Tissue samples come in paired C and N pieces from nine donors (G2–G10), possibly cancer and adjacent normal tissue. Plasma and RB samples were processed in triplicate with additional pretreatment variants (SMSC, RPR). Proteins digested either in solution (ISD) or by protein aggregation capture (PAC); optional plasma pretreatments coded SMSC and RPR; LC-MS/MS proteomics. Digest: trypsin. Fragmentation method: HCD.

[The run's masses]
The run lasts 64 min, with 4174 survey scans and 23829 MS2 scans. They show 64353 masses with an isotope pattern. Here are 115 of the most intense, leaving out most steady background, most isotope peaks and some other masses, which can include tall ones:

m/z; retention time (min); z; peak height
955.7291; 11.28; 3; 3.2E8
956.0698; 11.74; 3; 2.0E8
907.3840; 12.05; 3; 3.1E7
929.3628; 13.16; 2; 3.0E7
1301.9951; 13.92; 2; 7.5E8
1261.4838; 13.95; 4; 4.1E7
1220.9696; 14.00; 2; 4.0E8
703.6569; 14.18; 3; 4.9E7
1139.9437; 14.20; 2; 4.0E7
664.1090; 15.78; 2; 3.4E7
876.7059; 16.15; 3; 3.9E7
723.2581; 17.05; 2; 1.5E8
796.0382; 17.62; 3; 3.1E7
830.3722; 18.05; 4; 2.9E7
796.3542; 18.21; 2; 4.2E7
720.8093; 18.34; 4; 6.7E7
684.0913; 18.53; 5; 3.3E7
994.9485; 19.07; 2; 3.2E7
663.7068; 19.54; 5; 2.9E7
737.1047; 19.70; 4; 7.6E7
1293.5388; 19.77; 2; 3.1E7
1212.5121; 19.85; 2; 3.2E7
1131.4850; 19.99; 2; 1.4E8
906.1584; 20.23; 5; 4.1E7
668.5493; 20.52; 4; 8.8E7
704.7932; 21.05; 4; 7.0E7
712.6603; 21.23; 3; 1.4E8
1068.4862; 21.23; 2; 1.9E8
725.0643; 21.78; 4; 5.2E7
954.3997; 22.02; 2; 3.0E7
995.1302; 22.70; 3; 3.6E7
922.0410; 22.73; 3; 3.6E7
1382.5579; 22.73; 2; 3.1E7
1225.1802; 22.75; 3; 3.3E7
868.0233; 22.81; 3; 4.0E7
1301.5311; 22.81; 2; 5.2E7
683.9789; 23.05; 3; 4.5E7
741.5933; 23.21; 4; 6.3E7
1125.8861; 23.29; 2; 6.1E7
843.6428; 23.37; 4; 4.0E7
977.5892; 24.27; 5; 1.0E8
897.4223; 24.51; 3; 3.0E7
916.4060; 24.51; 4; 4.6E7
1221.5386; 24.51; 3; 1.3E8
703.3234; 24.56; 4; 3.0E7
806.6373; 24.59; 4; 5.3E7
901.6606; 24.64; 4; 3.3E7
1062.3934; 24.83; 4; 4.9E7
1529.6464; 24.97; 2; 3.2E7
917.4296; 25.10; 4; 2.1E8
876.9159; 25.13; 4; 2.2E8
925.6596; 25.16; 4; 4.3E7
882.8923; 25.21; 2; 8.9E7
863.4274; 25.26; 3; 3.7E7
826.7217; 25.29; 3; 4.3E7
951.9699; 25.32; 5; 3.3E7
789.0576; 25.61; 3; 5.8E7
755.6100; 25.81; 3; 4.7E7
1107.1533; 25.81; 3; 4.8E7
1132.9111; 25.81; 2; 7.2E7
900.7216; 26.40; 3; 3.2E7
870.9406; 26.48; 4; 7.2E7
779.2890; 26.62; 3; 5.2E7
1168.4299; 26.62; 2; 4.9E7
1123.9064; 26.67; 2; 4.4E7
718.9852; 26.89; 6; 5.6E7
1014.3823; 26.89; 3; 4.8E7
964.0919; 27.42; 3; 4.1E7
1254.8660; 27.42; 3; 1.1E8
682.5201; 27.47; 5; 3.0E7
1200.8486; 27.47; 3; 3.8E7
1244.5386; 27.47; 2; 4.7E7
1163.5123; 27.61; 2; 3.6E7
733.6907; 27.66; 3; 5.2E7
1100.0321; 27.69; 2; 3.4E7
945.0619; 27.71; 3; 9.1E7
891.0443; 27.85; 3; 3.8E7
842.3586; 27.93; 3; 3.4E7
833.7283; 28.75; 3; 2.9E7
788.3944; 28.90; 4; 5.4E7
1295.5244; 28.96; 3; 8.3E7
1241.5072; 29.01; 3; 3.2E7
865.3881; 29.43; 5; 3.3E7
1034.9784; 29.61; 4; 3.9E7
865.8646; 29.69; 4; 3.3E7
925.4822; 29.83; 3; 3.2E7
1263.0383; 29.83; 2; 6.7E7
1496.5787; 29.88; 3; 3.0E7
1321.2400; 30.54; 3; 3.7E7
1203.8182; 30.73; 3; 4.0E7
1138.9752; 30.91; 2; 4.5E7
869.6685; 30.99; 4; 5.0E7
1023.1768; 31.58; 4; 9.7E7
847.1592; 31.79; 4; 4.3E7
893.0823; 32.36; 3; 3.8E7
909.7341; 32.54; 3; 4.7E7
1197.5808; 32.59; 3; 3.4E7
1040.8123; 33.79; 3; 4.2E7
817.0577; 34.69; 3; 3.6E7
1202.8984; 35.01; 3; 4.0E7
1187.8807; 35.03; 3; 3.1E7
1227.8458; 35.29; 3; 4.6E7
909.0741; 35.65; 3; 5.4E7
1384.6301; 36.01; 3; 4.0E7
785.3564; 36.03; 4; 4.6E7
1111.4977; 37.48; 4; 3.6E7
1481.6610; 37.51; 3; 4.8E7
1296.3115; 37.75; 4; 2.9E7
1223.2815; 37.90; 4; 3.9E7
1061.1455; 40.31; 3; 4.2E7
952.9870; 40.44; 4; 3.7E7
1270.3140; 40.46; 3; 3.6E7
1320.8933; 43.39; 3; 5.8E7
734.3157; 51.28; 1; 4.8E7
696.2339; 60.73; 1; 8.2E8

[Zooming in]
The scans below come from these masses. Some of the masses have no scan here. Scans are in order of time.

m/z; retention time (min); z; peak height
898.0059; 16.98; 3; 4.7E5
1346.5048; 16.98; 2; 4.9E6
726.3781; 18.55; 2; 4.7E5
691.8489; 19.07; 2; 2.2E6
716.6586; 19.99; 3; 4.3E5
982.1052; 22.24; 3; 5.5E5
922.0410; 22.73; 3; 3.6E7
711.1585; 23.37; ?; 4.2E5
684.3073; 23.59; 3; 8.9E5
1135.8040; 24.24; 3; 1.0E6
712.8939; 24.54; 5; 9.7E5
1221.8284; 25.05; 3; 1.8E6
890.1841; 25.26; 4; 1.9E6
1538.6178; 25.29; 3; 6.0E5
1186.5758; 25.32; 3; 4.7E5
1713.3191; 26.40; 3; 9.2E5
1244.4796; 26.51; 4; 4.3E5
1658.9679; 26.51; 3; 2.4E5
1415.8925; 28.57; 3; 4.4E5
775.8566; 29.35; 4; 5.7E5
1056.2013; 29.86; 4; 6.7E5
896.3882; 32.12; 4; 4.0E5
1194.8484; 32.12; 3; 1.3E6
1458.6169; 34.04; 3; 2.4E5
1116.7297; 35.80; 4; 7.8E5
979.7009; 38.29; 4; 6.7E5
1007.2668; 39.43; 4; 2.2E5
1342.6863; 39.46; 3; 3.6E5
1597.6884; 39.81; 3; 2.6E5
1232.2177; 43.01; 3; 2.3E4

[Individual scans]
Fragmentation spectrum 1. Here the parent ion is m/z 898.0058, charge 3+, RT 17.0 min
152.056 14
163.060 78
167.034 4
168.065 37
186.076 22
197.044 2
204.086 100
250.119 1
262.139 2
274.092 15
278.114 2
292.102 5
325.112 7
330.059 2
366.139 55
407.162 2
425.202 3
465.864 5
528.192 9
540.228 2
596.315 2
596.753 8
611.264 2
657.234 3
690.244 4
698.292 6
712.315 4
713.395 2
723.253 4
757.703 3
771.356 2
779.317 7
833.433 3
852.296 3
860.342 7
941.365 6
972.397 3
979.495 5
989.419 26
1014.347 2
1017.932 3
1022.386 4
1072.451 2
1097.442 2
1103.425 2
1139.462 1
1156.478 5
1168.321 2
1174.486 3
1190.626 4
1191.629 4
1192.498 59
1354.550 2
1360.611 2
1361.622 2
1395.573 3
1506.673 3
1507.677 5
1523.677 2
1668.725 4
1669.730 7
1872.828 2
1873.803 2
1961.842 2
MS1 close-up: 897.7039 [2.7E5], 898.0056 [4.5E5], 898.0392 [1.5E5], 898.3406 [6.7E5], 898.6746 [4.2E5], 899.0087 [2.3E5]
Sequences that fit:
1) NYTADYDK, glycosylated (about 1703 Da of glycan, composition uncertain) (0.90)
Labelled peaks:
152.056 14 ?
163.060 78 ?
167.034 4 ?
168.065 37 ox HexNAc-2H2O
186.076 22 ox HexNAc-H2O
197.044 2 ?
204.086 100 ox HexNAc
250.119 1 a2
262.139 2 y2
274.092 15 ?
278.114 2 b2
292.102 5 ?
325.112 7 ?
330.059 2 ?
366.139 55 ox HexHexNAc
407.162 2 ?
425.202 3 y3
465.864 5 Y2^3
528.192 9 ox Hex2HexNAc
540.228 2 y4
596.315 2 ?
596.753 8 Y1^2
611.264 2 y5
657.234 3 ?
690.244 4 ?
698.292 6 Y2^2
712.315 4 y6
713.395 2 ?
723.253 4 ?
757.703 3 ?
771.356 2 ?
779.317 7 Y3^2
833.433 3 ?
852.296 3 ?
860.342 7 Y4^2
941.365 6 Y5^2
972.397 3 ?
979.495 5 ?
989.419 26 Y0
1014.347 2 ?
1017.932 3 ?
1022.386 4 ?
1072.451 2 ?
1097.442 2 ?
1103.425 2 ?
1139.462 1 ?
1156.478 5 ?
1168.321 2 ?
1174.486 3 ?
1190.626 4 ?
1191.629 4 ?
1192.498 59 Y1
1354.550 2 ?
1360.611 2 ?
1361.622 2 ?
1395.573 3 Y2
1506.673 3 ?
1507.677 5 ?
1523.677 2 ?
1668.725 4 ?
1669.730 7 ?
1872.828 2 ?
1873.803 2 ?
1961.842 2 ?

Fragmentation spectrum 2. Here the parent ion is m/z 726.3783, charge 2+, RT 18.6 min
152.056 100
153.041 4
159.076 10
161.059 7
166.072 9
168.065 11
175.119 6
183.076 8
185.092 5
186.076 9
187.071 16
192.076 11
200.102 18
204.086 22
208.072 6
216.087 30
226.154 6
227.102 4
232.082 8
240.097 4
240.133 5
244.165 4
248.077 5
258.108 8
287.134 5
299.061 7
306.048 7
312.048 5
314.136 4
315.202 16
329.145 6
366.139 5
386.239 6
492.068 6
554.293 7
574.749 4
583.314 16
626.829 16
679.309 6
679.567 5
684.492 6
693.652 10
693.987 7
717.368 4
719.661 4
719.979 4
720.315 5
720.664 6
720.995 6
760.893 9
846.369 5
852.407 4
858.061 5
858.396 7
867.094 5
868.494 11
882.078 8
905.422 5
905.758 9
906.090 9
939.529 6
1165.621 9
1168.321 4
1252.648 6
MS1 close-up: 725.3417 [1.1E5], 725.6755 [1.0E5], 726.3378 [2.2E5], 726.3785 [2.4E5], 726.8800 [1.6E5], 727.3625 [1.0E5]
Sequences that fit:
1) AQSPEAPKQEAPAK (0.80)
2) anything else (0.20)
Labelled peaks:
152.056 100 ?
153.041 4 ?
159.076 10 ?
161.059 7 ?
166.072 9 ?
168.065 11 ?
175.119 6 ?
183.076 8 b2-NH3
185.092 5 ?
186.076 9 ?
187.071 16 ?
192.076 11 ?
200.102 18 b2
204.086 22 ?
208.072 6 ?
216.087 30 ?
226.154 6 ?
227.102 4 ?
232.082 8 ?
240.097 4 ?
240.133 5 APA internal
244.165 4 ?
248.077 5 ?
258.108 8 ?
287.134 5 b3
299.061 7 ?
306.048 7 ?
312.048 5 ?
314.136 4 SPE internal
315.202 16 y3
329.145 6 QEA internal
366.139 5 ?
386.239 6 y4
492.068 6 ?
554.293 7 PKQEA internal
574.749 4 ?
583.314 16 y11^2
626.829 16 y12^2
679.309 6 ?
679.567 5 ?
684.492 6 ?
693.652 10 ?
693.987 7 ?
717.368 4 p-H2O^2
719.661 4 ?
719.979 4 ?
720.315 5 ?
720.664 6 ?
720.995 6 ?
760.893 9 ?
846.369 5 ?
852.407 4 ?
858.061 5 ?
858.396 7 ?
867.094 5 ?
868.494 11 y8
882.078 8 ?
905.422 5 ?
905.758 9 ?
906.090 9 ?
939.529 6 y9
1165.621 9 y11
1168.321 4 ?
1252.648 6 y12

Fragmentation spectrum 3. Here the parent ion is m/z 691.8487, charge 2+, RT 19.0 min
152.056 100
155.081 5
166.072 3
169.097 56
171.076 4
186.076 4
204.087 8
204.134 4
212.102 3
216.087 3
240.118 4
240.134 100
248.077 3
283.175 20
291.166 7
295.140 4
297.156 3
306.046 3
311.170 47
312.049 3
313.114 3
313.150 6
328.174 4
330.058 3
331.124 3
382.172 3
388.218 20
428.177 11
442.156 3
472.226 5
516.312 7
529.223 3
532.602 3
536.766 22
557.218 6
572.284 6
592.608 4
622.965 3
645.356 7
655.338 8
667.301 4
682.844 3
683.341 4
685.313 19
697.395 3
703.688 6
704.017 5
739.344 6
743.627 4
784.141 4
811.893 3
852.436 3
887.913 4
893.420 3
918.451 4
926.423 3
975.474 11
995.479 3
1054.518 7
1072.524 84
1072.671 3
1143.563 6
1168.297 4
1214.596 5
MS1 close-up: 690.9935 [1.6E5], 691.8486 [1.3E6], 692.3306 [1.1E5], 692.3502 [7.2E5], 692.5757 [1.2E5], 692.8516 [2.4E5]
Sequences that fit:
1) PAAAPGGTDEKPSGK (0.99)
Labelled peaks:
152.056 100 ?
155.081 5 PG internal
166.072 3 ?
169.097 56 b2
171.076 4 ?
186.076 4 ?
204.087 8 ?
204.134 4 y2
212.102 3 PGG internal
216.087 3 ?
240.118 4 ?
240.134 100 b3
248.077 3 ?
283.175 20 a4
291.166 7 y3
295.140 4 ?
297.156 3 AAPG internal
306.046 3 ?
311.170 47 b4
312.049 3 ?
313.114 3 ?
313.150 6 PGGT internal
328.174 4 ?
330.058 3 ?
331.124 3 GGTD internal
382.172 3 ?
388.218 20 y4
428.177 11 PGGTD internal
442.156 3 ?
472.226 5 ?
516.312 7 y5
529.223 3 ?
532.602 3 ?
536.766 22 y11^2
557.218 6 PGGTDE internal
572.284 6 y12^2
592.608 4 ?
622.965 3 ?
645.356 7 y6
655.338 8 ?
667.301 4 ?
682.844 3 p-H2O^2
683.341 4 p-NH3^2
685.313 19 ?
697.395 3 ?
703.688 6 ?
704.017 5 ?
739.344 6 ?
743.627 4 ?
784.141 4 ?
811.893 3 ?
852.436 3 ?
887.913 4 ?
893.420 3 ?
918.451 4 y9
926.423 3 ?
975.474 11 y10
995.479 3 b11
1054.518 7 y11-H2O
1072.524 84 y11
1072.671 3 ?
1143.563 6 y12
1168.297 4 ?
1214.596 5 y13

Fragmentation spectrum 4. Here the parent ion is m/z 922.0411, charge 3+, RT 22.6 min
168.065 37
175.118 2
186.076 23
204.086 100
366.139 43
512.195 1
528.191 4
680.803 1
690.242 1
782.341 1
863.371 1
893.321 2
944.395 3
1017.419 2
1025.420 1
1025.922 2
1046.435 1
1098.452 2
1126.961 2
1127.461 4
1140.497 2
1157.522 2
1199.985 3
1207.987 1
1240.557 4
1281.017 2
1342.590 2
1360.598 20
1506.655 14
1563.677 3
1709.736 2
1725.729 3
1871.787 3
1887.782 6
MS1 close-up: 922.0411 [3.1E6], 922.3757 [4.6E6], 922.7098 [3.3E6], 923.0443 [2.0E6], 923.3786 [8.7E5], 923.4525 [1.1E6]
Sequences that fit: unknown

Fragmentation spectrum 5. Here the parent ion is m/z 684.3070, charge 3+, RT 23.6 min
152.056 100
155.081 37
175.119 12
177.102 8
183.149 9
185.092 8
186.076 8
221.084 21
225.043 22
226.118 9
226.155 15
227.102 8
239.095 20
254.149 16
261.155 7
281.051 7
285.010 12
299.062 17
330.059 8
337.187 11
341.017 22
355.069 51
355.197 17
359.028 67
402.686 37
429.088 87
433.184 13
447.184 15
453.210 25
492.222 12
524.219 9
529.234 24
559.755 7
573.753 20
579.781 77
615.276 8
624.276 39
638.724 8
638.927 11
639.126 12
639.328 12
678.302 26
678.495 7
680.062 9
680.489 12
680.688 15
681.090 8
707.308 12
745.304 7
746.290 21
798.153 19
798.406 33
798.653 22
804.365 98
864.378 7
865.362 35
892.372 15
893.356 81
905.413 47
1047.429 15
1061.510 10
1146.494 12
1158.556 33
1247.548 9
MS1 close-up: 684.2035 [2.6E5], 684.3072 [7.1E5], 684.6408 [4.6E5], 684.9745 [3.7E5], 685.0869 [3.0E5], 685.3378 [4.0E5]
Sequences that fit:
1) ERQN(deam)C(cam)GFPGVTPSQC(cam)ANK (0.90)
2) ERQ(deam)NC(cam)GFPGVTPSQC(cam)ANK (0.10)
The fragments leave the site open.
Labelled peaks (top candidate):
152.056 100 ?
155.081 37 PG internal
175.119 12 ?
177.102 8 ?
183.149 9 ?
185.092 8 PS internal
186.076 8 ?
221.084 21 ?
225.043 22 ?
226.118 9 ?
226.155 15 ?
227.102 8 ?
239.095 20 ?
254.149 16 PGV internal
261.155 7 y2
281.051 7 ?
285.010 12 ?
299.062 17 ?
330.059 8 ?
337.187 11 ?
341.017 22 ?
355.069 51 ?
355.197 17 PGVT internal
359.028 67 ?
402.686 37 y7^2
429.088 87 ?
433.184 13 ?
447.184 15 b7^2
453.210 25 y8^2
492.222 12 y4
524.219 9 b9^2
529.234 24 b4
559.755 7 ?
573.753 20 b10^2
579.781 77 y11^2
615.276 8 b11-H2O^2
624.276 39 b11^2
638.724 8 ?
638.927 11 ?
639.126 12 ?
639.328 12 ?
678.302 26 p-H2O^3
678.495 7 ?
680.062 9 ?
680.489 12 ?
680.688 15 ?
681.090 8 ?
707.308 12 y6
745.304 7 ?
746.290 21 b6
798.153 19 ?
798.406 33 ?
798.653 22 ?
804.365 98 y7
864.378 7 ?
865.362 35 a7
892.372 15 ?
893.356 81 b7
905.413 47 y8
1047.429 15 b9
1061.510 10 y10
1146.494 12 b10
1158.556 33 y11
1247.548 9 b11

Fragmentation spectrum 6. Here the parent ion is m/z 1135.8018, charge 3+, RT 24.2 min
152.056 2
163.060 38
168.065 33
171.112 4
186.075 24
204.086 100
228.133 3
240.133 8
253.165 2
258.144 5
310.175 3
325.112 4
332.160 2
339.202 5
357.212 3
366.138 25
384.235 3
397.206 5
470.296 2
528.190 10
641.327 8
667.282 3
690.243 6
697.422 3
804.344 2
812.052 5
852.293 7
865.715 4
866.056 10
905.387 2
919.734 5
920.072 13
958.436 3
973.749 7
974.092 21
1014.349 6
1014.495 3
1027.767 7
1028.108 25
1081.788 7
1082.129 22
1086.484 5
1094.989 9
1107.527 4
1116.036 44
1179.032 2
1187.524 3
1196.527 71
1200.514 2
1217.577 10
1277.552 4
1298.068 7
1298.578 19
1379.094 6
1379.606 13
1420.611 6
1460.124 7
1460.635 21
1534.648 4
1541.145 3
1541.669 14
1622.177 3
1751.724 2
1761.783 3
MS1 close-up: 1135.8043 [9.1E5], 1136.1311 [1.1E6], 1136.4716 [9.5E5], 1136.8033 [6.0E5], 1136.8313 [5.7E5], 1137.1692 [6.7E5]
Sequences that fit:
1) LRNPC(cam)TSEQN(HexNAc2Hex5)C(cam)TSPFSYK (0.90)
Labelled peaks:
152.056 2 ?
163.060 38 ?
168.065 33 ox HexNAc-2H2O
171.112 4 ?
186.075 24 ox HexNAc-H2O
204.086 100 ox HexNAc
228.133 3 ?
240.133 8 ?
253.165 2 b2-NH3
258.144 5 ?
310.175 3 y2
325.112 4 ?
332.160 2 SPF internal
339.202 5 ?
357.212 3 ?
366.138 25 ox HexHexNAc
384.235 3 b3
397.206 5 y3
470.296 2 ?
528.190 10 ox Hex2HexNAc
641.327 8 ?
667.282 3 ?
690.243 6 ?
697.422 3 ?
804.344 2 ?
812.052 5 ?
852.293 7 ?
865.715 4 Y2^3
866.056 10 Y2^3 isotope
905.387 2 ?
919.734 5 Y3^3
920.072 13 Y3^3 isotope
958.436 3 b8
973.749 7 Y4^3
974.092 21 Y4^3 isotope
1014.349 6 ?
1014.495 3 ?
1027.767 7 Y5^3
1028.108 25 ?
1081.788 7 ?
1082.129 22 ?
1086.484 5 b9
1094.989 9 Y0^2
1107.527 4 ?
1116.036 44 ?
1179.032 2 ?
1187.524 3 ?
1196.527 71 Y1^2
1200.514 2 ?
1217.577 10 ?
1277.552 4 ?
1298.068 7 Y2^2
1298.578 19 Y2^2 isotope
1379.094 6 Y3^2
1379.606 13 Y3^2 isotope
1420.611 6 ?
1460.124 7 Y4^2
1460.635 21 Y4^2 isotope
1534.648 4 ?
1541.145 3 Y5^2
1541.669 14 ?
1622.177 3 ?
1751.724 2 ?
1761.783 3 ?

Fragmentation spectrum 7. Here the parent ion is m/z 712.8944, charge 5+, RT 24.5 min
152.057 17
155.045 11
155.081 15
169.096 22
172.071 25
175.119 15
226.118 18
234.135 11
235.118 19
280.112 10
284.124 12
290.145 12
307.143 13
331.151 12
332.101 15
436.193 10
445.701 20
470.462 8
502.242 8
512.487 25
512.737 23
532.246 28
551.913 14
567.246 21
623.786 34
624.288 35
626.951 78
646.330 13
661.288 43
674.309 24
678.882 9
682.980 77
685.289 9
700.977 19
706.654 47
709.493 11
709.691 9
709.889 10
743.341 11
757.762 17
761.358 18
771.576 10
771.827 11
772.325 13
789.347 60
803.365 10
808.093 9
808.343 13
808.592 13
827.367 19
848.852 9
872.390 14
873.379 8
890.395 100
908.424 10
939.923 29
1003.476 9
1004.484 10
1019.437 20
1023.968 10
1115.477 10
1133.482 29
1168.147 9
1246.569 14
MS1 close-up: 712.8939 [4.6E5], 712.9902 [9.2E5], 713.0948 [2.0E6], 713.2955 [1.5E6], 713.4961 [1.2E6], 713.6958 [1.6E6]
Sequences that fit:
1) GNC(cam)FC(cam)YGHASEC(cam)APAPGAPAHAEGM(ox)VHGAC(cam)IC(cam)K (0.60)
2) anything else (0.40)
Labelled peaks:
152.057 17 ?
155.045 11 b2-NH3
155.081 15 ?
169.096 22 ?
172.071 25 b2
175.119 15 ?
226.118 18 APG internal
234.135 11 ?
235.118 19 ?
280.112 10 ?
284.124 12 ?
290.145 12 ?
307.143 13 y2
331.151 12 ?
332.101 15 b3
436.193 10 ?
445.701 20 ?
470.462 8 ?
502.242 8 ?
512.487 25 ?
512.737 23 ?
532.246 28 ?
551.913 14 y15^3
567.246 21 ?
623.786 34 ?
624.288 35 ?
626.951 78 y18^3
646.330 13 ?
661.288 43 ?
674.309 24 ?
678.882 9 ?
682.980 77 y20^3
685.289 9 ?
700.977 19 ?
706.654 47 y21^3
709.493 11 p-NH3^5
709.691 9 p-NH3^5 isotope
709.889 10 p-NH3^5 2nd isotope
743.341 11 ?
757.762 17 b13^2
761.358 18 ?
771.576 10 ?
771.827 11 ?
772.325 13 ?
789.347 60 ?
803.365 10 ?
808.093 9 ?
808.343 13 ?
808.592 13 ?
827.367 19 y15^2
848.852 9 ?
872.390 14 ?
873.379 8 ?
890.395 100 ?
908.424 10 ?
939.923 29 y18^2
1003.476 9 ?
1004.484 10 ?
1019.437 20 ?
1023.968 10 y20^2
1115.477 10 ?
1133.482 29 ?
1168.147 9 ?
1246.569 14 ?

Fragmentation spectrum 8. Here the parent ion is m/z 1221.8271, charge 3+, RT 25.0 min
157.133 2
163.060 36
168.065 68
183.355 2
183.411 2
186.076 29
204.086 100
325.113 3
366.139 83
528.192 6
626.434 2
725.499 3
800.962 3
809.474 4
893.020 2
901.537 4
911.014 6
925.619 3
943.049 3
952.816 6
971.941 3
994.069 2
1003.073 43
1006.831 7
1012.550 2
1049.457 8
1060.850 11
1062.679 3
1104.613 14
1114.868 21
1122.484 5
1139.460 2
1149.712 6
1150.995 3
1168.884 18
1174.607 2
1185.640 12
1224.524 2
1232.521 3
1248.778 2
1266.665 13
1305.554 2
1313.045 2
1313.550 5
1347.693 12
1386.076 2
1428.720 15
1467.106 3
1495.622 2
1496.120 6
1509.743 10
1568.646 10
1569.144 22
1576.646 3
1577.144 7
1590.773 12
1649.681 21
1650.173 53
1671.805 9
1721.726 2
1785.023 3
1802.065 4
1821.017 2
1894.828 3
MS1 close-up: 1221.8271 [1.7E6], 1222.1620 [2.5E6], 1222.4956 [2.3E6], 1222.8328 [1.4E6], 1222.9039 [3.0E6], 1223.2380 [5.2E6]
Sequences that fit: unassigned

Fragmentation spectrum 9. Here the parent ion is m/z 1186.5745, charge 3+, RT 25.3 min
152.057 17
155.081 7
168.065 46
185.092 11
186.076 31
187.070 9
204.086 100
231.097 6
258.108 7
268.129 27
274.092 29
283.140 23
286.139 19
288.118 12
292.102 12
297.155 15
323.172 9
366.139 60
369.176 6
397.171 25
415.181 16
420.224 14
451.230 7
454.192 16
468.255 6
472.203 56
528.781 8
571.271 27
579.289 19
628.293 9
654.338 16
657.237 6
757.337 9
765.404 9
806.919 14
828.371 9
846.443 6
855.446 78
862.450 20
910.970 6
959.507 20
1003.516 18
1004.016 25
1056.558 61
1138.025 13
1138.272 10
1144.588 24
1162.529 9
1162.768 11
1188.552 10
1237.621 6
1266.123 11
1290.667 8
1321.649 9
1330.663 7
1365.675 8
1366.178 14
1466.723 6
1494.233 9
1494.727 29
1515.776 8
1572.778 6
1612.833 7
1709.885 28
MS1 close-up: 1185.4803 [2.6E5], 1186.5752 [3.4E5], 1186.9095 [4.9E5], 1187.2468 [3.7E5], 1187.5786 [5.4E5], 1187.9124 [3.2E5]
Sequences that fit:
1) (ac)-AATEGVGEAAQGGEPGQPAQPPPQPHPPPPQQQHK (0.99)
Labelled peaks:
152.057 17 ?
155.081 7 PG internal
168.065 46 ?
185.092 11 b2
186.076 31 ?
187.070 9 EG internal
204.086 100 ?
231.097 6 TE internal
258.108 7 GEA internal
268.129 27 b3-H2O
274.092 29 ?
283.140 23 PGQ internal
286.139 19 b3
288.118 12 TEG internal
292.102 12 ?
297.155 15 QPA internal
323.172 9 QPP internal
366.139 60 ?
369.176 6 ?
397.171 25 b4-H2O
415.181 16 b4
420.224 14 QPPP internal
451.230 7 PPQQ internal
454.192 16 b5-H2O
468.255 6 ?
472.203 56 b5
528.781 8 y9^2
571.271 27 b6
579.289 19 PPQQQ internal
628.293 9 b7
654.338 16 PPPQPH internal
657.237 6 ?
757.337 9 b8
765.404 9 y6
806.919 14 y14^2
828.371 9 b9
846.443 6 ?
855.446 78 y15^2
862.450 20 y7
910.970 6 y16-NH3^2
959.507 20 y8
1003.516 18 y18^2
1004.016 25 y18^2 isotope
1056.558 61 y9
1138.025 13 ?
1138.272 10 ?
1144.588 24 y21^2
1162.529 9 ?
1162.768 11 ?
1188.552 10 ?
1237.621 6 y23^2
1266.123 11 y24^2
1290.667 8 y11
1321.649 9 y25-NH3^2
1330.663 7 ?
1365.675 8 y26^2
1366.178 14 y26^2 isotope
1466.723 6 ?
1494.233 9 y29^2
1494.727 29 y29^2 isotope
1515.776 8 y13
1572.778 6 ?
1612.833 7 y14
1709.885 28 y15

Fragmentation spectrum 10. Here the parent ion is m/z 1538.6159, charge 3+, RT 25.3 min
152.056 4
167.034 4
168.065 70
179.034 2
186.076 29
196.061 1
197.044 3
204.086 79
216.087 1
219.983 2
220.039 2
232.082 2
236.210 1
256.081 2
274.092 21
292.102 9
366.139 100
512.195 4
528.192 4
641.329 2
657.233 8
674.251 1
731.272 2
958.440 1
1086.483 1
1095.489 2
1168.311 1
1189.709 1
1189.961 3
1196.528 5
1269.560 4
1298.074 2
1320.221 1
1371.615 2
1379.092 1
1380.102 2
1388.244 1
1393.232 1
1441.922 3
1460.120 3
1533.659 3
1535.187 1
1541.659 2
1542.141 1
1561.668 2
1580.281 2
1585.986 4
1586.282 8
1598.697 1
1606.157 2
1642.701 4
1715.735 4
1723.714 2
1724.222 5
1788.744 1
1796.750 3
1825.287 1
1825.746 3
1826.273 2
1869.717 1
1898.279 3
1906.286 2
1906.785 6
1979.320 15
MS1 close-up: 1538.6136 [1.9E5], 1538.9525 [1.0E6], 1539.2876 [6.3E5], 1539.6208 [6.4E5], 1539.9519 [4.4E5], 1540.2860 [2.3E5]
Sequences that fit: unassigned

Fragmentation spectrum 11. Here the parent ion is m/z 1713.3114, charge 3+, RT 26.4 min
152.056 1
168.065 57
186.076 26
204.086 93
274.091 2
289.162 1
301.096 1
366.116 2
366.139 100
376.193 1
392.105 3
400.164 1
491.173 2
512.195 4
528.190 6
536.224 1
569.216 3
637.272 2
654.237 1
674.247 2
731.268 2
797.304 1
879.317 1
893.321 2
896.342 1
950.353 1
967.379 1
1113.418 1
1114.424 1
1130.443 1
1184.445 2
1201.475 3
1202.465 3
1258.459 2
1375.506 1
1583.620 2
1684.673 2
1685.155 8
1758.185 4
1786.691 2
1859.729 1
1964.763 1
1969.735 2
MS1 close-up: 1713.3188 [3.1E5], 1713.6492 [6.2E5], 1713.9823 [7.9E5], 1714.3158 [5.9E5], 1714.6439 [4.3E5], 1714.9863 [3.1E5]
Sequences that fit: not identified

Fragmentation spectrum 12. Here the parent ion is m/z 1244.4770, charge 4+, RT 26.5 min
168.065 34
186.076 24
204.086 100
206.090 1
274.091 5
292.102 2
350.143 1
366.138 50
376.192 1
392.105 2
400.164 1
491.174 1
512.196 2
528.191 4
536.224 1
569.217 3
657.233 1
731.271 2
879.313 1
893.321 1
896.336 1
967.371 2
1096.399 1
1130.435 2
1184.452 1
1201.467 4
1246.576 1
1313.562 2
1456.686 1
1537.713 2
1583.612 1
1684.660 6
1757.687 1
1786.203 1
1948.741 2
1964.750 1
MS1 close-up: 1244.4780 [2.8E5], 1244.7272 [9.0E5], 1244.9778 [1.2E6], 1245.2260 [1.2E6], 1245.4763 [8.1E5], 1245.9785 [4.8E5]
Sequences that fit:
1) C(cam)AC(cam)VYNGAAYAPGATYSTDC(cam)TNC(cam)TC(cam)SGGR with an N-glycan of about 1810 Da, composition not settled (0.90)
Labelled peaks:
168.065 34 ox HexNAc-2H2O
186.076 24 ox HexNAc-H2O
204.086 100 ox HexNAc
206.090 1 ?
274.091 5 ?
292.102 2 ?
350.143 1 ?
366.138 50 ox HexHexNAc
376.192 1 y4
392.105 2 b3
400.164 1 ?
491.174 1 b4
512.196 2 ox HexHexNAcFuc
528.191 4 ox Hex2HexNAc
536.224 1 y5
569.217 3 ?
657.233 1 ?
731.271 2 ?
879.313 1 b8-NH3
893.321 1 ?
896.336 1 b8
967.371 2 b9
1096.399 1 ?
1130.435 2 b10
1184.452 1 b11-NH3
1201.467 4 b11
1246.576 1 ?
1313.562 2 ?
1456.686 1 ?
1537.713 2 ?
1583.612 1 ?
1684.660 6 Y1^2
1757.687 1 Y1+Fuc^2
1786.203 1 Y2^2
1948.741 2 ?
1964.750 1 y18

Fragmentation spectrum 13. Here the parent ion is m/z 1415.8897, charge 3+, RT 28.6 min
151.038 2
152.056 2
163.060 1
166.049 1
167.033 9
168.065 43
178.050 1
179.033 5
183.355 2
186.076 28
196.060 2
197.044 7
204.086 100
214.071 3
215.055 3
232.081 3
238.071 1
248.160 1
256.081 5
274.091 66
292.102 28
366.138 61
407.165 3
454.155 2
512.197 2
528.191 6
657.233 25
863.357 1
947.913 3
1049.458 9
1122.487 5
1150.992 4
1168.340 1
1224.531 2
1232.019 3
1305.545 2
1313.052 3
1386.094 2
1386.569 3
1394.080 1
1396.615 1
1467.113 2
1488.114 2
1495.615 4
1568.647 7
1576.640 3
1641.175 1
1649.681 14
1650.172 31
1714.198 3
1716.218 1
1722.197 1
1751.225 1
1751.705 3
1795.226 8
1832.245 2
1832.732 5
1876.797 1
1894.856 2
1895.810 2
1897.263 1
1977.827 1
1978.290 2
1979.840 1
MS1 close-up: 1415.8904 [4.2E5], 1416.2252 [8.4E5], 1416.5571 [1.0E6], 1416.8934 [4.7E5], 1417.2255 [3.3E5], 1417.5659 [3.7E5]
Sequences that fit: no confident match

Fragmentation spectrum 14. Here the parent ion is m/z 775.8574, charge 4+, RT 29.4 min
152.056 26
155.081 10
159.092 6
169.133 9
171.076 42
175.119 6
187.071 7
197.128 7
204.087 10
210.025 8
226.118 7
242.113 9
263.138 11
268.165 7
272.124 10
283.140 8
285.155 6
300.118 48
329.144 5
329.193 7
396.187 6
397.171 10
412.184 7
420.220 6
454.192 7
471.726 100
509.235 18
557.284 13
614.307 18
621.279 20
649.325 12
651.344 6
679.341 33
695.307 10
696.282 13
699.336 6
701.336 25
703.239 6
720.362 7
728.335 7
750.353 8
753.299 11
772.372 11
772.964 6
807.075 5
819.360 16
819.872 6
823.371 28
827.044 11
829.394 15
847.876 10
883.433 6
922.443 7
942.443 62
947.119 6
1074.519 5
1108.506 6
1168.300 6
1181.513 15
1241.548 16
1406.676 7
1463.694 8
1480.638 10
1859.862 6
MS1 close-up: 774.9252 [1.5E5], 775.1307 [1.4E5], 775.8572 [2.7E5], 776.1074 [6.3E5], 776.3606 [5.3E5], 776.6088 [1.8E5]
Sequences that fit:
1) GLPGP(ox)P(ox)GAP(ox)GPQGFQGPP(ox)GEP(ox)GEP(ox)GASGPMGPR (0.30)
2) GLP(ox)GPP(ox)GAP(ox)GPQGFQGP(ox)PGEP(ox)GEP(ox)GASGPMGPR (0.10)
3) anything else (0.60)
The fragments leave the site open.
Labelled peaks (top candidate):
152.056 26 ?
155.081 10 PG internal
159.092 6 ?
169.133 9 ?
171.076 42 GP(ox) internal
175.119 6 y1
187.071 7 GE internal
197.128 7 ?
204.087 10 ?
210.025 8 ?
226.118 7 PQ internal
242.113 9 P(ox)GA internal
263.138 11 ?
268.165 7 b3
272.124 10 ?
283.140 8 GPQ internal
285.155 6 ?
300.118 48 P(ox)GE internal
329.144 5 P(ox)GAS internal
329.193 7 y3
396.187 6 P(ox)GPQ internal
397.171 10 PP(ox)GE internal
412.184 7 P(ox)GAP(ox)G internal
420.220 6 b5-H2O
454.192 7 ?
471.726 100 y10^2
509.235 18 PGP(ox)P(ox)GA internal
557.284 13 y5
614.307 18 y6
621.279 20 y13^2
649.325 12 ?
651.344 6 a8
679.341 33 b8
695.307 10 ?
696.282 13 ?
699.336 6 ?
701.336 25 y7
703.239 6 ?
720.362 7 ?
728.335 7 ?
750.353 8 ?
753.299 11 ?
772.372 11 y8
772.964 6 ?
807.075 5 ?
819.360 16 y17^2
819.872 6 ?
823.371 28 ?
827.044 11 ?
829.394 15 y9
847.876 10 y18^2
883.433 6 ?
922.443 7 ?
942.443 62 y10
947.119 6 ?
1074.519 5 b12
1108.506 6 ?
1168.300 6 ?
1181.513 15 ?
1241.548 16 y13
1406.676 7 b15
1463.694 8 b16
1480.638 10 ?
1859.862 6 b20

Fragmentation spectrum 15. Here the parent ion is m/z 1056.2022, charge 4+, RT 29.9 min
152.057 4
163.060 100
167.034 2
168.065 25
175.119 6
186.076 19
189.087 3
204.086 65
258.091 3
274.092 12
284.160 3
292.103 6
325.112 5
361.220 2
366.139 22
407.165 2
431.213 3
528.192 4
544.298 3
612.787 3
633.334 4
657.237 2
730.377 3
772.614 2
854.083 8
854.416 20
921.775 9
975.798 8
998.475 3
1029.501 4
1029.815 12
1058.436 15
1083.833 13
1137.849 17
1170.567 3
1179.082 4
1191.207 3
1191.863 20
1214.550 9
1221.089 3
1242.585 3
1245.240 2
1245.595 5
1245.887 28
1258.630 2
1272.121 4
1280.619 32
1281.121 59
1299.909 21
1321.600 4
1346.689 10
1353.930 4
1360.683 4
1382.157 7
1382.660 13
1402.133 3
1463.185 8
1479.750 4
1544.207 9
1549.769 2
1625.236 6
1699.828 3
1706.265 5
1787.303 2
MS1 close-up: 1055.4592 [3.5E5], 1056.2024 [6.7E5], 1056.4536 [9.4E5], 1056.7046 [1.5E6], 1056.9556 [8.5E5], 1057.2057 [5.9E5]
Sequences that fit:
1) TSLELWMHTDPVSQKNESVR carrying about 1865 Da of N-glycan of unsettled composition (0.90)
Labelled peaks:
152.057 4 ?
163.060 100 ?
167.034 2 ?
168.065 25 ox HexNAc-2H2O
175.119 6 y1
186.076 19 ox HexNAc-H2O
189.087 3 b2
204.086 65 ox HexNAc
258.091 3 ?
274.092 12 ?
284.160 3 b3-H2O
292.103 6 ?
325.112 5 ?
361.220 2 y3
366.139 22 ox HexHexNAc
407.165 2 ?
431.213 3 b4
528.192 4 ox Hex2HexNAc
544.298 3 b5
612.787 3 ?
633.334 4 ?
657.237 2 ?
730.377 3 b6
772.614 2 Y4^4
854.083 8 Y1^3
854.416 20 Y1^3 isotope
921.775 9 Y2^3
975.798 8 Y3^3
998.475 3 b8
1029.501 4 ?
1029.815 12 Y4^3
1058.436 15 ?
1083.833 13 Y5^3
1137.849 17 ?
1170.567 3 ?
1179.082 4 Y0^2
1191.207 3 ?
1191.863 20 ?
1214.550 9 b10
1221.089 3 ?
1242.585 3 ?
1245.240 2 ?
1245.595 5 ?
1245.887 28 ?
1258.630 2 y11
1272.121 4 ?
1280.619 32 Y1^2
1281.121 59 Y1^2 isotope
1299.909 21 ?
1321.600 4 ?
1346.689 10 ?
1353.930 4 ?
1360.683 4 ?
1382.157 7 Y2^2
1382.660 13 Y2^2 isotope
1402.133 3 ?
1463.185 8 Y3^2
1479.750 4 ?
1544.207 9 Y4^2
1549.769 2 ?
1625.236 6 Y5^2
1699.828 3 ?
1706.265 5 ?
1787.303 2 ?

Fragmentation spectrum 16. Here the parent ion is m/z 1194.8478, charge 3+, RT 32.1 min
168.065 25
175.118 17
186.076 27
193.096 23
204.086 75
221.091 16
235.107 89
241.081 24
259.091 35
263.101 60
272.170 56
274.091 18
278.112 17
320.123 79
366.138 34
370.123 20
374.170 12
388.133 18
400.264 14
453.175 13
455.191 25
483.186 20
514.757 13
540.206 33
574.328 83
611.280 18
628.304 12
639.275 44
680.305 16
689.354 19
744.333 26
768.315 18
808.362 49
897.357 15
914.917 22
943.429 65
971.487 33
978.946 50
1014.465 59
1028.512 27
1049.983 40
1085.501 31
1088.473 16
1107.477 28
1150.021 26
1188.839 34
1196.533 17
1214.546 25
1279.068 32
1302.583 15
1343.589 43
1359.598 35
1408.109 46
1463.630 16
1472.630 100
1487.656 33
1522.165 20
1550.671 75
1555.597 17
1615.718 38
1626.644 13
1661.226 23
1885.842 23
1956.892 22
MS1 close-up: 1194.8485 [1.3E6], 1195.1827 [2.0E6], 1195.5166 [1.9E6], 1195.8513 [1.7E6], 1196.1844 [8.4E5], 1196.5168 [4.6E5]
Sequences that fit:
1) DFGYGVEEEEEEAAAAGGGVGAGAGGGC(cam)GPGGADSSKPR (0.99)
Labelled peaks:
168.065 25 ?
175.118 17 y1
186.076 27 ?
193.096 23 GY-CO internal
204.086 75 ?
221.091 16 GY internal
235.107 89 a2
241.081 24 EE-H2O internal
259.091 35 EE internal
263.101 60 b2
272.170 56 y2
274.091 18 ?
278.112 17 GYG internal
320.123 79 b3
366.138 34 ?
370.123 20 EEE-H2O internal
374.170 12 ?
388.133 18 EEE internal
400.264 14 y3
453.175 13 ?
455.191 25 a4
483.186 20 b4
514.757 13 y11^2
540.206 33 b5
574.328 83 y5
611.280 18 a6
628.304 12 ?
639.275 44 b6
680.305 16 y15^2
689.354 19 y6
744.333 26 y17^2
768.315 18 b7
808.362 49 y19^2
897.357 15 b8
914.917 22 y22^2
943.429 65 y23^2
971.487 33 y10
978.946 50 y24^2
1014.465 59 y25^2
1028.512 27 y11
1049.983 40 y26^2
1085.501 31 y27^2
1088.473 16 y36^3
1107.477 28 y37^3
1150.021 26 y28^2
1188.839 34 p-H2O^3
1196.533 17 ?
1214.546 25 y29^2
1279.068 32 y30^2
1302.583 15 y14
1343.589 43 y31^2
1359.598 35 y15
1408.109 46 y32^2
1463.630 16 y33-H2O^2
1472.630 100 y33^2
1487.656 33 y17
1522.165 20 y34^2
1550.671 75 y35^2
1555.597 17 b14
1615.718 38 y19
1626.644 13 b15
1661.226 23 ?
1885.842 23 y23
1956.892 22 y24

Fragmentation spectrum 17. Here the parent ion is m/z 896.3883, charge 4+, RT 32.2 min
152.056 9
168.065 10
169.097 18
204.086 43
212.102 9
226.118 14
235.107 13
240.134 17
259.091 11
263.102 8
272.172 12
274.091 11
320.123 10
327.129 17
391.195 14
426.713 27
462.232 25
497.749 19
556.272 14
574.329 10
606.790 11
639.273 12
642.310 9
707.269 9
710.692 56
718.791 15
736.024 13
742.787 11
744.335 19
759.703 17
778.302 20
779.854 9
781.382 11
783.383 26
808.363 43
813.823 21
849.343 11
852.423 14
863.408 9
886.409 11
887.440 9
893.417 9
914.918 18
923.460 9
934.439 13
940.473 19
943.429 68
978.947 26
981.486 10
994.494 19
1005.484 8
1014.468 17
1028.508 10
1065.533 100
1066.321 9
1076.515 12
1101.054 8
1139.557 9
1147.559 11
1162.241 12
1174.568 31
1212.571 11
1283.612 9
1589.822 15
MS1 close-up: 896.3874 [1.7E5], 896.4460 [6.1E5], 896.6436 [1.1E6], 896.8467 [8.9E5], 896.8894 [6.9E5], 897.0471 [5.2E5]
The same neutral mass as scan 16, in a different charge state and at about the same time. The peaks in common include scan 16's y5, y11, y17^2, y19^2, y22^2, y23^2, y24^2 and y25^2.
Sequences that fit:
1) DFGYGVEEEEEEAAAAGGGVGAGAGGGC(cam)GPGGADSSKPR (0.90)
Labelled peaks:
152.056 9 ?
168.065 10 ?
169.097 18 ?
204.086 43 ?
212.102 9 GPG internal
226.118 14 ?
235.107 13 a2
240.134 17 ?
259.091 11 ?
263.102 8 b2
272.172 12 y2
274.091 11 ?
320.123 10 b3
327.129 17 ?
391.195 14 ?
426.713 27 ?
462.232 25 ?
497.749 19 ?
556.272 14 ?
574.329 10 y5
606.790 11 ?
639.273 12 b6
642.310 9 ?
707.269 9 ?
710.692 56 ?
718.791 15 ?
736.024 13 ?
742.787 11 ?
744.335 19 y17^2
759.703 17 ?
778.302 20 ?
779.854 9 y18^2
781.382 11 ?
783.383 26 ?
808.363 43 y19^2
813.823 21 ?
849.343 11 ?
852.423 14 ?
863.408 9 ?
886.409 11 y21^2
887.440 9 ?
893.417 9 ?
914.918 18 y22^2
923.460 9 ?
934.439 13 ?
940.473 19 ?
943.429 68 y23^2
978.947 26 y24^2
981.486 10 ?
994.494 19 ?
1005.484 8 ?
1014.468 17 y25^2
1028.508 10 y11
1065.533 100 ?
1066.321 9 ?
1076.515 12 ?
1101.054 8 ?
1139.557 9 ?
1147.559 11 ?
1162.241 12 ?
1174.568 31 ?
1212.571 11 ?
1283.612 9 ?
1589.822 15 ?

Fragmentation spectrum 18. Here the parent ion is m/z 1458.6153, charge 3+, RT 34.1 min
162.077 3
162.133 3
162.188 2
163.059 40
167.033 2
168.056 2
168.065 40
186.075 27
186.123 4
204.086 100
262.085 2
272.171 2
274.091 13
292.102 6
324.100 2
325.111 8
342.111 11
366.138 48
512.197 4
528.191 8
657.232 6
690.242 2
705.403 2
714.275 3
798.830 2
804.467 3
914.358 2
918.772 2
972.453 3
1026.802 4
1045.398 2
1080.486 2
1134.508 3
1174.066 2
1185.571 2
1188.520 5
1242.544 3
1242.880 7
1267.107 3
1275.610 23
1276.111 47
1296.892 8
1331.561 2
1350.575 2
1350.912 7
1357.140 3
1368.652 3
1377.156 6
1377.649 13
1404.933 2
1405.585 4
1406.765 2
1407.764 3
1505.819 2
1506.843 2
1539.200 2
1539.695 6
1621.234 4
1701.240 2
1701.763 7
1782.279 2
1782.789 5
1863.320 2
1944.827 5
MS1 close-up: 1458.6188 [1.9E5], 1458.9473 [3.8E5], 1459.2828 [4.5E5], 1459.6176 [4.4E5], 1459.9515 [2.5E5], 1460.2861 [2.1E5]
Sequences that fit:
1) LAGKPTHVNVSVVMAEVDGTC(cam)Y plus an N-glycan near 2027 Da; its composition is open (0.90)
Labelled peaks:
162.077 3 ?
162.133 3 ?
162.188 2 ?
163.059 40 ?
167.033 2 ?
168.056 2 ?
168.065 40 ox HexNAc-2H2O
186.075 27 ox HexNAc-H2O
186.123 4 GK internal
204.086 100 ox HexNAc
262.085 2 TC(cam) internal
272.171 2 ?
274.091 13 ?
292.102 6 ?
324.100 2 y2-H2O
325.111 8 ?
342.111 11 y2
366.138 48 ox HexHexNAc
512.197 4 ?
528.191 8 ox Hex2HexNAc
657.232 6 ?
690.242 2 ?
705.403 2 b7
714.275 3 y6
798.830 2 ?
804.467 3 b8
914.358 2 y8
918.772 2 ?
972.453 3 Y3^3
1026.802 4 ?
1045.398 2 y9
1080.486 2 Y5^3
1134.508 3 ?
1174.066 2 Y0^2
1185.571 2 ?
1188.520 5 ?
1242.544 3 ?
1242.880 7 ?
1267.107 3 ?
1275.610 23 Y1^2
1276.111 47 Y1^2 isotope
1296.892 8 ?
1331.561 2 ?
1350.575 2 ?
1350.912 7 ?
1357.140 3 ?
1368.652 3 ?
1377.156 6 Y2^2
1377.649 13 Y2^2 isotope
1404.933 2 ?
1405.585 4 ?
1406.765 2 ?
1407.764 3 ?
1505.819 2 ?
1506.843 2 ?
1539.200 2 Y4^2
1539.695 6 Y4^2 isotope
1621.234 4 ?
1701.240 2 ?
1701.763 7 ?
1782.279 2 ?
1782.789 5 ?
1863.320 2 ?
1944.827 5 ?

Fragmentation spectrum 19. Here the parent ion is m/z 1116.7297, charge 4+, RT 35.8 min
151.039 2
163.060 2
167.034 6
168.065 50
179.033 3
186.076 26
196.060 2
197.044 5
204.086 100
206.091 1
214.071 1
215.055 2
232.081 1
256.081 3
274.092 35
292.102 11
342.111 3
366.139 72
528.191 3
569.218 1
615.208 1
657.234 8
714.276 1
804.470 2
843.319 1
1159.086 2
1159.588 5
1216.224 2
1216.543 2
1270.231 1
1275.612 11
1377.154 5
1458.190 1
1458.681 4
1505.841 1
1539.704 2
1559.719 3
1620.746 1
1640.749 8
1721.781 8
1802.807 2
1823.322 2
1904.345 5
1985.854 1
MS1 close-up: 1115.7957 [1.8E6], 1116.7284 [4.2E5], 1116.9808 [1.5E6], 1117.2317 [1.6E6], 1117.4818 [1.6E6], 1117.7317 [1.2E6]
Sequences that fit:
1) LAGKPTHVN(HexNAc5Hex5NeuAc1)VSVVMAEVDGTC(cam)Y (0.90)
Labelled peaks:
151.039 2 ?
163.060 2 ?
167.034 6 ?
168.065 50 ox HexNAc-2H2O
179.033 3 ?
186.076 26 ox HexNAc-H2O
196.060 2 ?
197.044 5 ?
204.086 100 ox HexNAc
206.091 1 ?
214.071 1 ?
215.055 2 ?
232.081 1 ?
256.081 3 ?
274.092 35 ox NeuAc-H2O
292.102 11 ox NeuAc
342.111 3 y2
366.139 72 ox HexHexNAc
528.191 3 ox Hex2HexNAc
569.218 1 ?
615.208 1 y5
657.234 8 ox HexHexNAcNeuAc
714.276 1 y6
804.470 2 b8
843.319 1 y7
1159.086 2 ?
1159.588 5 ?
1216.224 2 ?
1216.543 2 ?
1270.231 1 ?
1275.612 11 Y1^2
1377.154 5 Y2^2
1458.190 1 Y3^2
1458.681 4 Y3^2 isotope
1505.841 1 ?
1539.704 2 ?
1559.719 3 ?
1620.746 1 ?
1640.749 8 ?
1721.781 8 ?
1802.807 2 ?
1823.322 2 ?
1904.345 5 ?
1985.854 1 ?

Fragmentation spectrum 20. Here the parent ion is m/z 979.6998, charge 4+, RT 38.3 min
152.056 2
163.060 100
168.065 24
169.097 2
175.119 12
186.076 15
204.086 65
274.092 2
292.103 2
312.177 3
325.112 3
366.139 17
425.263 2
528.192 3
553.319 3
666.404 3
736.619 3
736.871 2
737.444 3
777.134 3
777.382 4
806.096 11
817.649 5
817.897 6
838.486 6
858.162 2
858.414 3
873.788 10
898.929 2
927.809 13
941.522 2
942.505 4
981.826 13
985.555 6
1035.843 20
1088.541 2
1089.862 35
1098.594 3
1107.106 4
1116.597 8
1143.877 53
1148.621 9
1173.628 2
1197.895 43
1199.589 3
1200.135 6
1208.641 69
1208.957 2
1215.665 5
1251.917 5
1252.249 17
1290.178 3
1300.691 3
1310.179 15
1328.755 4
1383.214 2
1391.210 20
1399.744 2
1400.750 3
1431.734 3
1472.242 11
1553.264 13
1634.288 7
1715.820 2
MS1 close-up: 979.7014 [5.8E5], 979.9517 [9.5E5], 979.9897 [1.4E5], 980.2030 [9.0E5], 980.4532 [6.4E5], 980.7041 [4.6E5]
Sequences that fit:
1) APPRNYSVIVMFTALQLHR with an N-glycan of about 1703 Da, composition not settled (0.90)
Labelled peaks:
152.056 2 ?
163.060 100 ?
168.065 24 ox HexNAc-2H2O
169.097 2 b2
175.119 12 y1
186.076 15 ox HexNAc-H2O
204.086 65 ox HexNAc
274.092 2 ?
292.103 2 ?
312.177 3 y2
325.112 3 ?
366.139 17 ox HexHexNAc
425.263 2 y3
528.192 3 ox Hex2HexNAc
553.319 3 y4
666.404 3 y5
736.619 3 Y4^4
736.871 2 Y4^4 isotope
737.444 3 y6
777.134 3 Y5^4
777.382 4 Y5^4 isotope
806.096 11 Y1^3
817.649 5 ?
817.897 6 ?
838.486 6 y7
858.162 2 ?
858.414 3 ?
873.788 10 Y2^3
898.929 2 ?
927.809 13 Y3^3
941.522 2 ?
942.505 4 b17-H2O^2
981.826 13 Y4^3
985.555 6 y8
1035.843 20 Y5^3
1088.541 2 ?
1089.862 35 ?
1098.594 3 y9-H2O
1107.106 4 Y0^2
1116.597 8 y9
1143.877 53 ?
1148.621 9 ?
1173.628 2 ?
1197.895 43 ?
1199.589 3 ?
1200.135 6 ?
1208.641 69 Y1^2
1208.957 2 ?
1215.665 5 y10
1251.917 5 ?
1252.249 17 ?
1290.178 3 ?
1300.691 3 ?
1310.179 15 Y2^2
1328.755 4 y11
1383.214 2 ?
1391.210 20 Y3^2
1399.744 2 ?
1400.750 3 ?
1431.734 3 ?
1472.242 11 Y4^2
1553.264 13 Y5^2
1634.288 7 ?
1715.820 2 ?

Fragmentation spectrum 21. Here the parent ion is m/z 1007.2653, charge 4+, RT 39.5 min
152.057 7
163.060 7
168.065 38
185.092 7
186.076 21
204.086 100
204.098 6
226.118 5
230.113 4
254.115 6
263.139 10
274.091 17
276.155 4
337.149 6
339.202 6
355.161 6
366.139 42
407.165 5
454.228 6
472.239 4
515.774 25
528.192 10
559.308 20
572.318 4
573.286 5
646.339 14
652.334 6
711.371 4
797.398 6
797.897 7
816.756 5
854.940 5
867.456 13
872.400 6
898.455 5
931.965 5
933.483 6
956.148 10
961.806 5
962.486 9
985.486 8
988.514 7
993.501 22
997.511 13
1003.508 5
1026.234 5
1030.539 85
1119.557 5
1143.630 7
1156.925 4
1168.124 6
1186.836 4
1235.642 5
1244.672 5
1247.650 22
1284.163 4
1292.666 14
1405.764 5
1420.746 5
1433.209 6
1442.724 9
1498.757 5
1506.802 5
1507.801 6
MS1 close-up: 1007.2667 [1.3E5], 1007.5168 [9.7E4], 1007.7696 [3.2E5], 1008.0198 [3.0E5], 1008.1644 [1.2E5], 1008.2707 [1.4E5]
Sequences that fit:
1) SKPSEPIQPVNTWEISSLPSSTVTSETLPSSLSPSVEK (0.90)
Labelled peaks:
152.057 7 ?
163.060 7 ?
168.065 38 ?
185.092 7 ?
186.076 21 ?
204.086 100 ?
204.098 6 ?
226.118 5 ?
230.113 4 ?
254.115 6 ?
263.139 10 ?
274.091 17 ?
276.155 4 y2
337.149 6 ?
339.202 6 PIQ internal
355.161 6 ?
366.139 42 ?
407.165 5 ?
454.228 6 ?
472.239 4 PSSTV internal
515.774 25 y10^2
528.192 10 ?
559.308 20 y5
572.318 4 y11^2
573.286 5 PSSTVT internal
646.339 14 y6
652.334 6 ?
711.371 4 ?
797.398 6 b14^2
797.897 7 b14^2 isotope
816.756 5 ?
854.940 5 ?
867.456 13 b8
872.400 6 ?
898.455 5 ?
931.965 5 b17-H2O^2
933.483 6 y9
956.148 10 ?
961.806 5 ?
962.486 9 ?
985.486 8 ?
988.514 7 b18-H2O^2
993.501 22 ?
997.511 13 b18^2
1003.508 5 ?
1026.234 5 ?
1030.539 85 y10
1119.557 5 ?
1143.630 7 y11
1156.925 4 ?
1168.124 6 ?
1186.836 4 ?
1235.642 5 ?
1244.672 5 y12
1247.650 22 ?
1284.163 4 ?
1292.666 14 ?
1405.764 5 ?
1420.746 5 ?
1433.209 6 b27-H2O^2
1442.724 9 y14-H2O
1498.757 5 b28^2
1506.802 5 ?
1507.801 6 ?

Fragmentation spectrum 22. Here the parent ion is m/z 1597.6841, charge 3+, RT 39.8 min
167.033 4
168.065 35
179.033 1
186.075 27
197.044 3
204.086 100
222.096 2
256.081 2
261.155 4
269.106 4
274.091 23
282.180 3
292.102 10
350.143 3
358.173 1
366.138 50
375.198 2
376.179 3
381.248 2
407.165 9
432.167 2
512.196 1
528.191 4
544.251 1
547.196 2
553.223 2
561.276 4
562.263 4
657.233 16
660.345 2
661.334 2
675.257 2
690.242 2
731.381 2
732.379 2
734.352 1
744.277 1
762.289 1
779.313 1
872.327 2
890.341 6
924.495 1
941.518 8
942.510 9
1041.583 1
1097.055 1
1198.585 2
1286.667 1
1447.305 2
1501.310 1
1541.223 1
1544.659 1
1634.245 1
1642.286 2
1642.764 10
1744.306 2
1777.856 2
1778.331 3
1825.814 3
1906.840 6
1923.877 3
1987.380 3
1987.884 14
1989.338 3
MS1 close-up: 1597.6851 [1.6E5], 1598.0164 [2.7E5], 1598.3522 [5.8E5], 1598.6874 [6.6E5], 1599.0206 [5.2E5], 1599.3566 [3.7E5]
Sequences that fit:
1) FQAY(ph)DWGS(ph)PVQNRMHYDQSQPPYYNVTAMN(deam)VPIAVWNGGK as its M+1 isotope (0.20)
2) FQAYDWGS(ph)PVQNRMHYDQS(ph)QPPYYNVTAMNVPIAVWNGGK as its M+2 isotope (0.05)
3) FQAYDWGS(ph)PVQNRMHYDQSQPPYYNVT(ph)AMNVPIAVWNGGK as its M+2 isotope (0.05)
4) FQAY(ph)DWGS(ph)PVQNRMHYDQSQPPYYN(deam)VTAMNVPIAVWNGGK as its M+1 isotope (0.05)
5) anything else (0.65)
Labelled peaks (top candidate):
167.033 4 ?
168.065 35 ?
179.033 1 ?
186.075 27 ?
197.044 3 ?
204.086 100 ?
222.096 2 ?
256.081 2 ?
261.155 4 y3
269.106 4 ?
274.091 23 ?
282.180 3 ?
292.102 10 ?
350.143 3 ?
358.173 1 y4-NH3
366.138 50 ?
375.198 2 y4
376.179 3 ?
381.248 2 ?
407.165 9 ?
432.167 2 ?
512.196 1 ?
528.191 4 ?
544.251 1 y5-NH3
547.196 2 ?
553.223 2 ?
561.276 4 y5
562.263 4 ?
657.233 16 ?
660.345 2 y6
661.334 2 ?
675.257 2 ?
690.242 2 ?
731.381 2 y7
732.379 2 y7 isotope
734.352 1 ?
744.277 1 ?
762.289 1 ?
779.313 1 ?
872.327 2 ?
890.341 6 ?
924.495 1 y9-NH3
941.518 8 y9
942.510 9 ?
1041.583 1 ?
1097.055 1 ?
1198.585 2 ?
1286.667 1 ?
1447.305 2 ?
1501.310 1 ?
1541.223 1 y27^2
1544.659 1 ?
1634.245 1 ?
1642.286 2 ?
1642.764 10 ?
1744.306 2 ?
1777.856 2 ?
1778.331 3 ?
1825.814 3 ?
1906.840 6 ?
1923.877 3 ?
1987.380 3 ?
1987.884 14 ?
1989.338 3 ?

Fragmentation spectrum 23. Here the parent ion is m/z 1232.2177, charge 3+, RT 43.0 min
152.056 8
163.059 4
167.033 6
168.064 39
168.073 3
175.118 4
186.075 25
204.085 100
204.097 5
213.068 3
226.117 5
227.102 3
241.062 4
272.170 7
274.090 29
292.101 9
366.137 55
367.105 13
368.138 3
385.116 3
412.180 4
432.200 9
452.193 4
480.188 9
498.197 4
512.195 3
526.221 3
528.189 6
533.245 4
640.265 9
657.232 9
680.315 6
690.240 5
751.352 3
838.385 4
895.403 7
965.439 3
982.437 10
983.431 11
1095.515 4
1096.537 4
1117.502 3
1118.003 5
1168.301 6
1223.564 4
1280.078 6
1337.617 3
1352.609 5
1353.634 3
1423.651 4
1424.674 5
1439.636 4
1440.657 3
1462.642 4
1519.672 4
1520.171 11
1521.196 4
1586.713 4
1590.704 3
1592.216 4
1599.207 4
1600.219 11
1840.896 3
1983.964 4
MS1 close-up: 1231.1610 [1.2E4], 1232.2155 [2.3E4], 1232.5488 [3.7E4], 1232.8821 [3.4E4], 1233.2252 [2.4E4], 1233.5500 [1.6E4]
Sequences that fit:
1) C(pyrocam)PGSLPEGQNNPQVC(cam)PYNLYAEQLSGSAFTC(cam)PR (0.70)
2) anything else (0.30)
Labelled peaks:
152.056 8 ?
163.059 4 ?
167.033 6 ?
168.064 39 ?
168.073 3 ?
175.118 4 y1
186.075 25 ?
204.085 100 ?
204.097 5 ?
213.068 3 a2
226.117 5 ?
227.102 3 ?
241.062 4 b2
272.170 7 y2
274.090 29 ?
292.101 9 ?
366.137 55 ?
367.105 13 b4-H2O
368.138 3 ?
385.116 3 b4
412.180 4 PEGQ internal
432.200 9 y3
452.193 4 ?
480.188 9 b5-H2O
498.197 4 b5
512.195 3 ?
526.221 3 PEGQN internal
528.189 6 ?
533.245 4 y4
640.265 9 PEGQNN internal
657.232 9 ?
680.315 6 y5
690.240 5 ?
751.352 3 y6
838.385 4 y7
895.403 7 y8
965.439 3 ?
982.437 10 y9
983.431 11 ?
1095.515 4 y10
1096.537 4 ?
1117.502 3 y19^2
1118.003 5 y19^2 isotope
1168.301 6 ?
1223.564 4 y11
1280.078 6 ?
1337.617 3 ?
1352.609 5 y12
1353.634 3 ?
1423.651 4 y13
1424.674 5 ?
1439.636 4 ?
1440.657 3 ?
1462.642 4 ?
1519.672 4 ?
1520.171 11 ?
1521.196 4 ?
1586.713 4 y14
1590.704 3 y28-NH3^2
1592.216 4 ?
1599.207 4 y28^2
1600.219 11 ?
1840.896 3 ?
1983.964 4 ?

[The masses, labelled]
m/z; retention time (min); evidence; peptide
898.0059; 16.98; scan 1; NYTADYDK plus an N-glycan near 1703 Da; its composition is open
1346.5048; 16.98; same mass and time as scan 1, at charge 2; NYTADYDK carrying about 1703 Da of N-glycan of unsettled composition
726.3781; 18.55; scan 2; AQSPEAPKQEAPAK (uncertain)
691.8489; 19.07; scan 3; PAAAPGGTDEKPSGK
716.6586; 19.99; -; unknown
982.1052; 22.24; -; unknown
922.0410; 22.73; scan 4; unknown
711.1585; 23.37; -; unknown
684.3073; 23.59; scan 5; ERQN(deam)C(cam)GFPGVTPSQC(cam)ANK (site uncertain)
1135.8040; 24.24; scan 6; LRNPC(cam)TSEQN(HexNAc2Hex5)C(cam)TSPFSYK
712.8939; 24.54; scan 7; GNC(cam)FC(cam)YGHASEC(cam)APAPGAPAHAEGM(ox)VHGAC(cam)IC(cam)K (uncertain)
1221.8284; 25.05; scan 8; unknown
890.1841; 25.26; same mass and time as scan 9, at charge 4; (ac)-AATEGVGEAAQGGEPGQPAQPPPQPHPPPPQQQHK
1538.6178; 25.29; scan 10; unknown
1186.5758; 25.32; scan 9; (ac)-AATEGVGEAAQGGEPGQPAQPPPQPHPPPPQQQHK
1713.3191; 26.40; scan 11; unknown
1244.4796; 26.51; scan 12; C(cam)AC(cam)VYNGAAYAPGATYSTDC(cam)TNC(cam)TC(cam)SGGR carrying about 1810 Da of N-glycan of unsettled composition
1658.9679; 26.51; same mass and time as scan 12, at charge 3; C(cam)AC(cam)VYNGAAYAPGATYSTDC(cam)TNC(cam)TC(cam)SGGR plus an N-glycan near 1810 Da; its composition is open
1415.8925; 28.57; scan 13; unknown
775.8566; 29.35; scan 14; GLPGP(ox)P(ox)GAP(ox)GPQGFQGPP(ox)GEP(ox)GEP(ox)GASGPMGPR (only a guess)
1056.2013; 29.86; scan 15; TSLELWMHTDPVSQKNESVR with an N-glycan of about 1865 Da, composition not settled
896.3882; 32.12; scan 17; DFGYGVEEEEEEAAAAGGGVGAGAGGGC(cam)GPGGADSSKPR
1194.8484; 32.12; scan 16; DFGYGVEEEEEEAAAAGGGVGAGAGGGC(cam)GPGGADSSKPR
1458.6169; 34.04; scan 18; LAGKPTHVNVSVVMAEVDGTC(cam)Y carrying about 2027 Da of N-glycan of unsettled composition
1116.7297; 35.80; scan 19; LAGKPTHVN(HexNAc5Hex5NeuAc1)VSVVMAEVDGTC(cam)Y
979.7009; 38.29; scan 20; APPRNYSVIVMFTALQLHR plus an N-glycan near 1703 Da; its composition is open
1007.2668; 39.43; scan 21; SKPSEPIQPVNTWEISSLPSSTVTSETLPSSLSPSVEK
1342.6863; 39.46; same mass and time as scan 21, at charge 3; SKPSEPIQPVNTWEISSLPSSTVTSETLPSSLSPSVEK
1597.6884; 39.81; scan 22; FQAY(ph)DWGS(ph)PVQNRMHYDQSQPPYYNVTAMN(deam)VPIAVWNGGK as its M+1 isotope (only a guess)
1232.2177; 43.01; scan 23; C(pyrocam)PGSLPEGQNNPQVC(cam)PYNLYAEQLSGSAFTC(cam)PR (uncertain)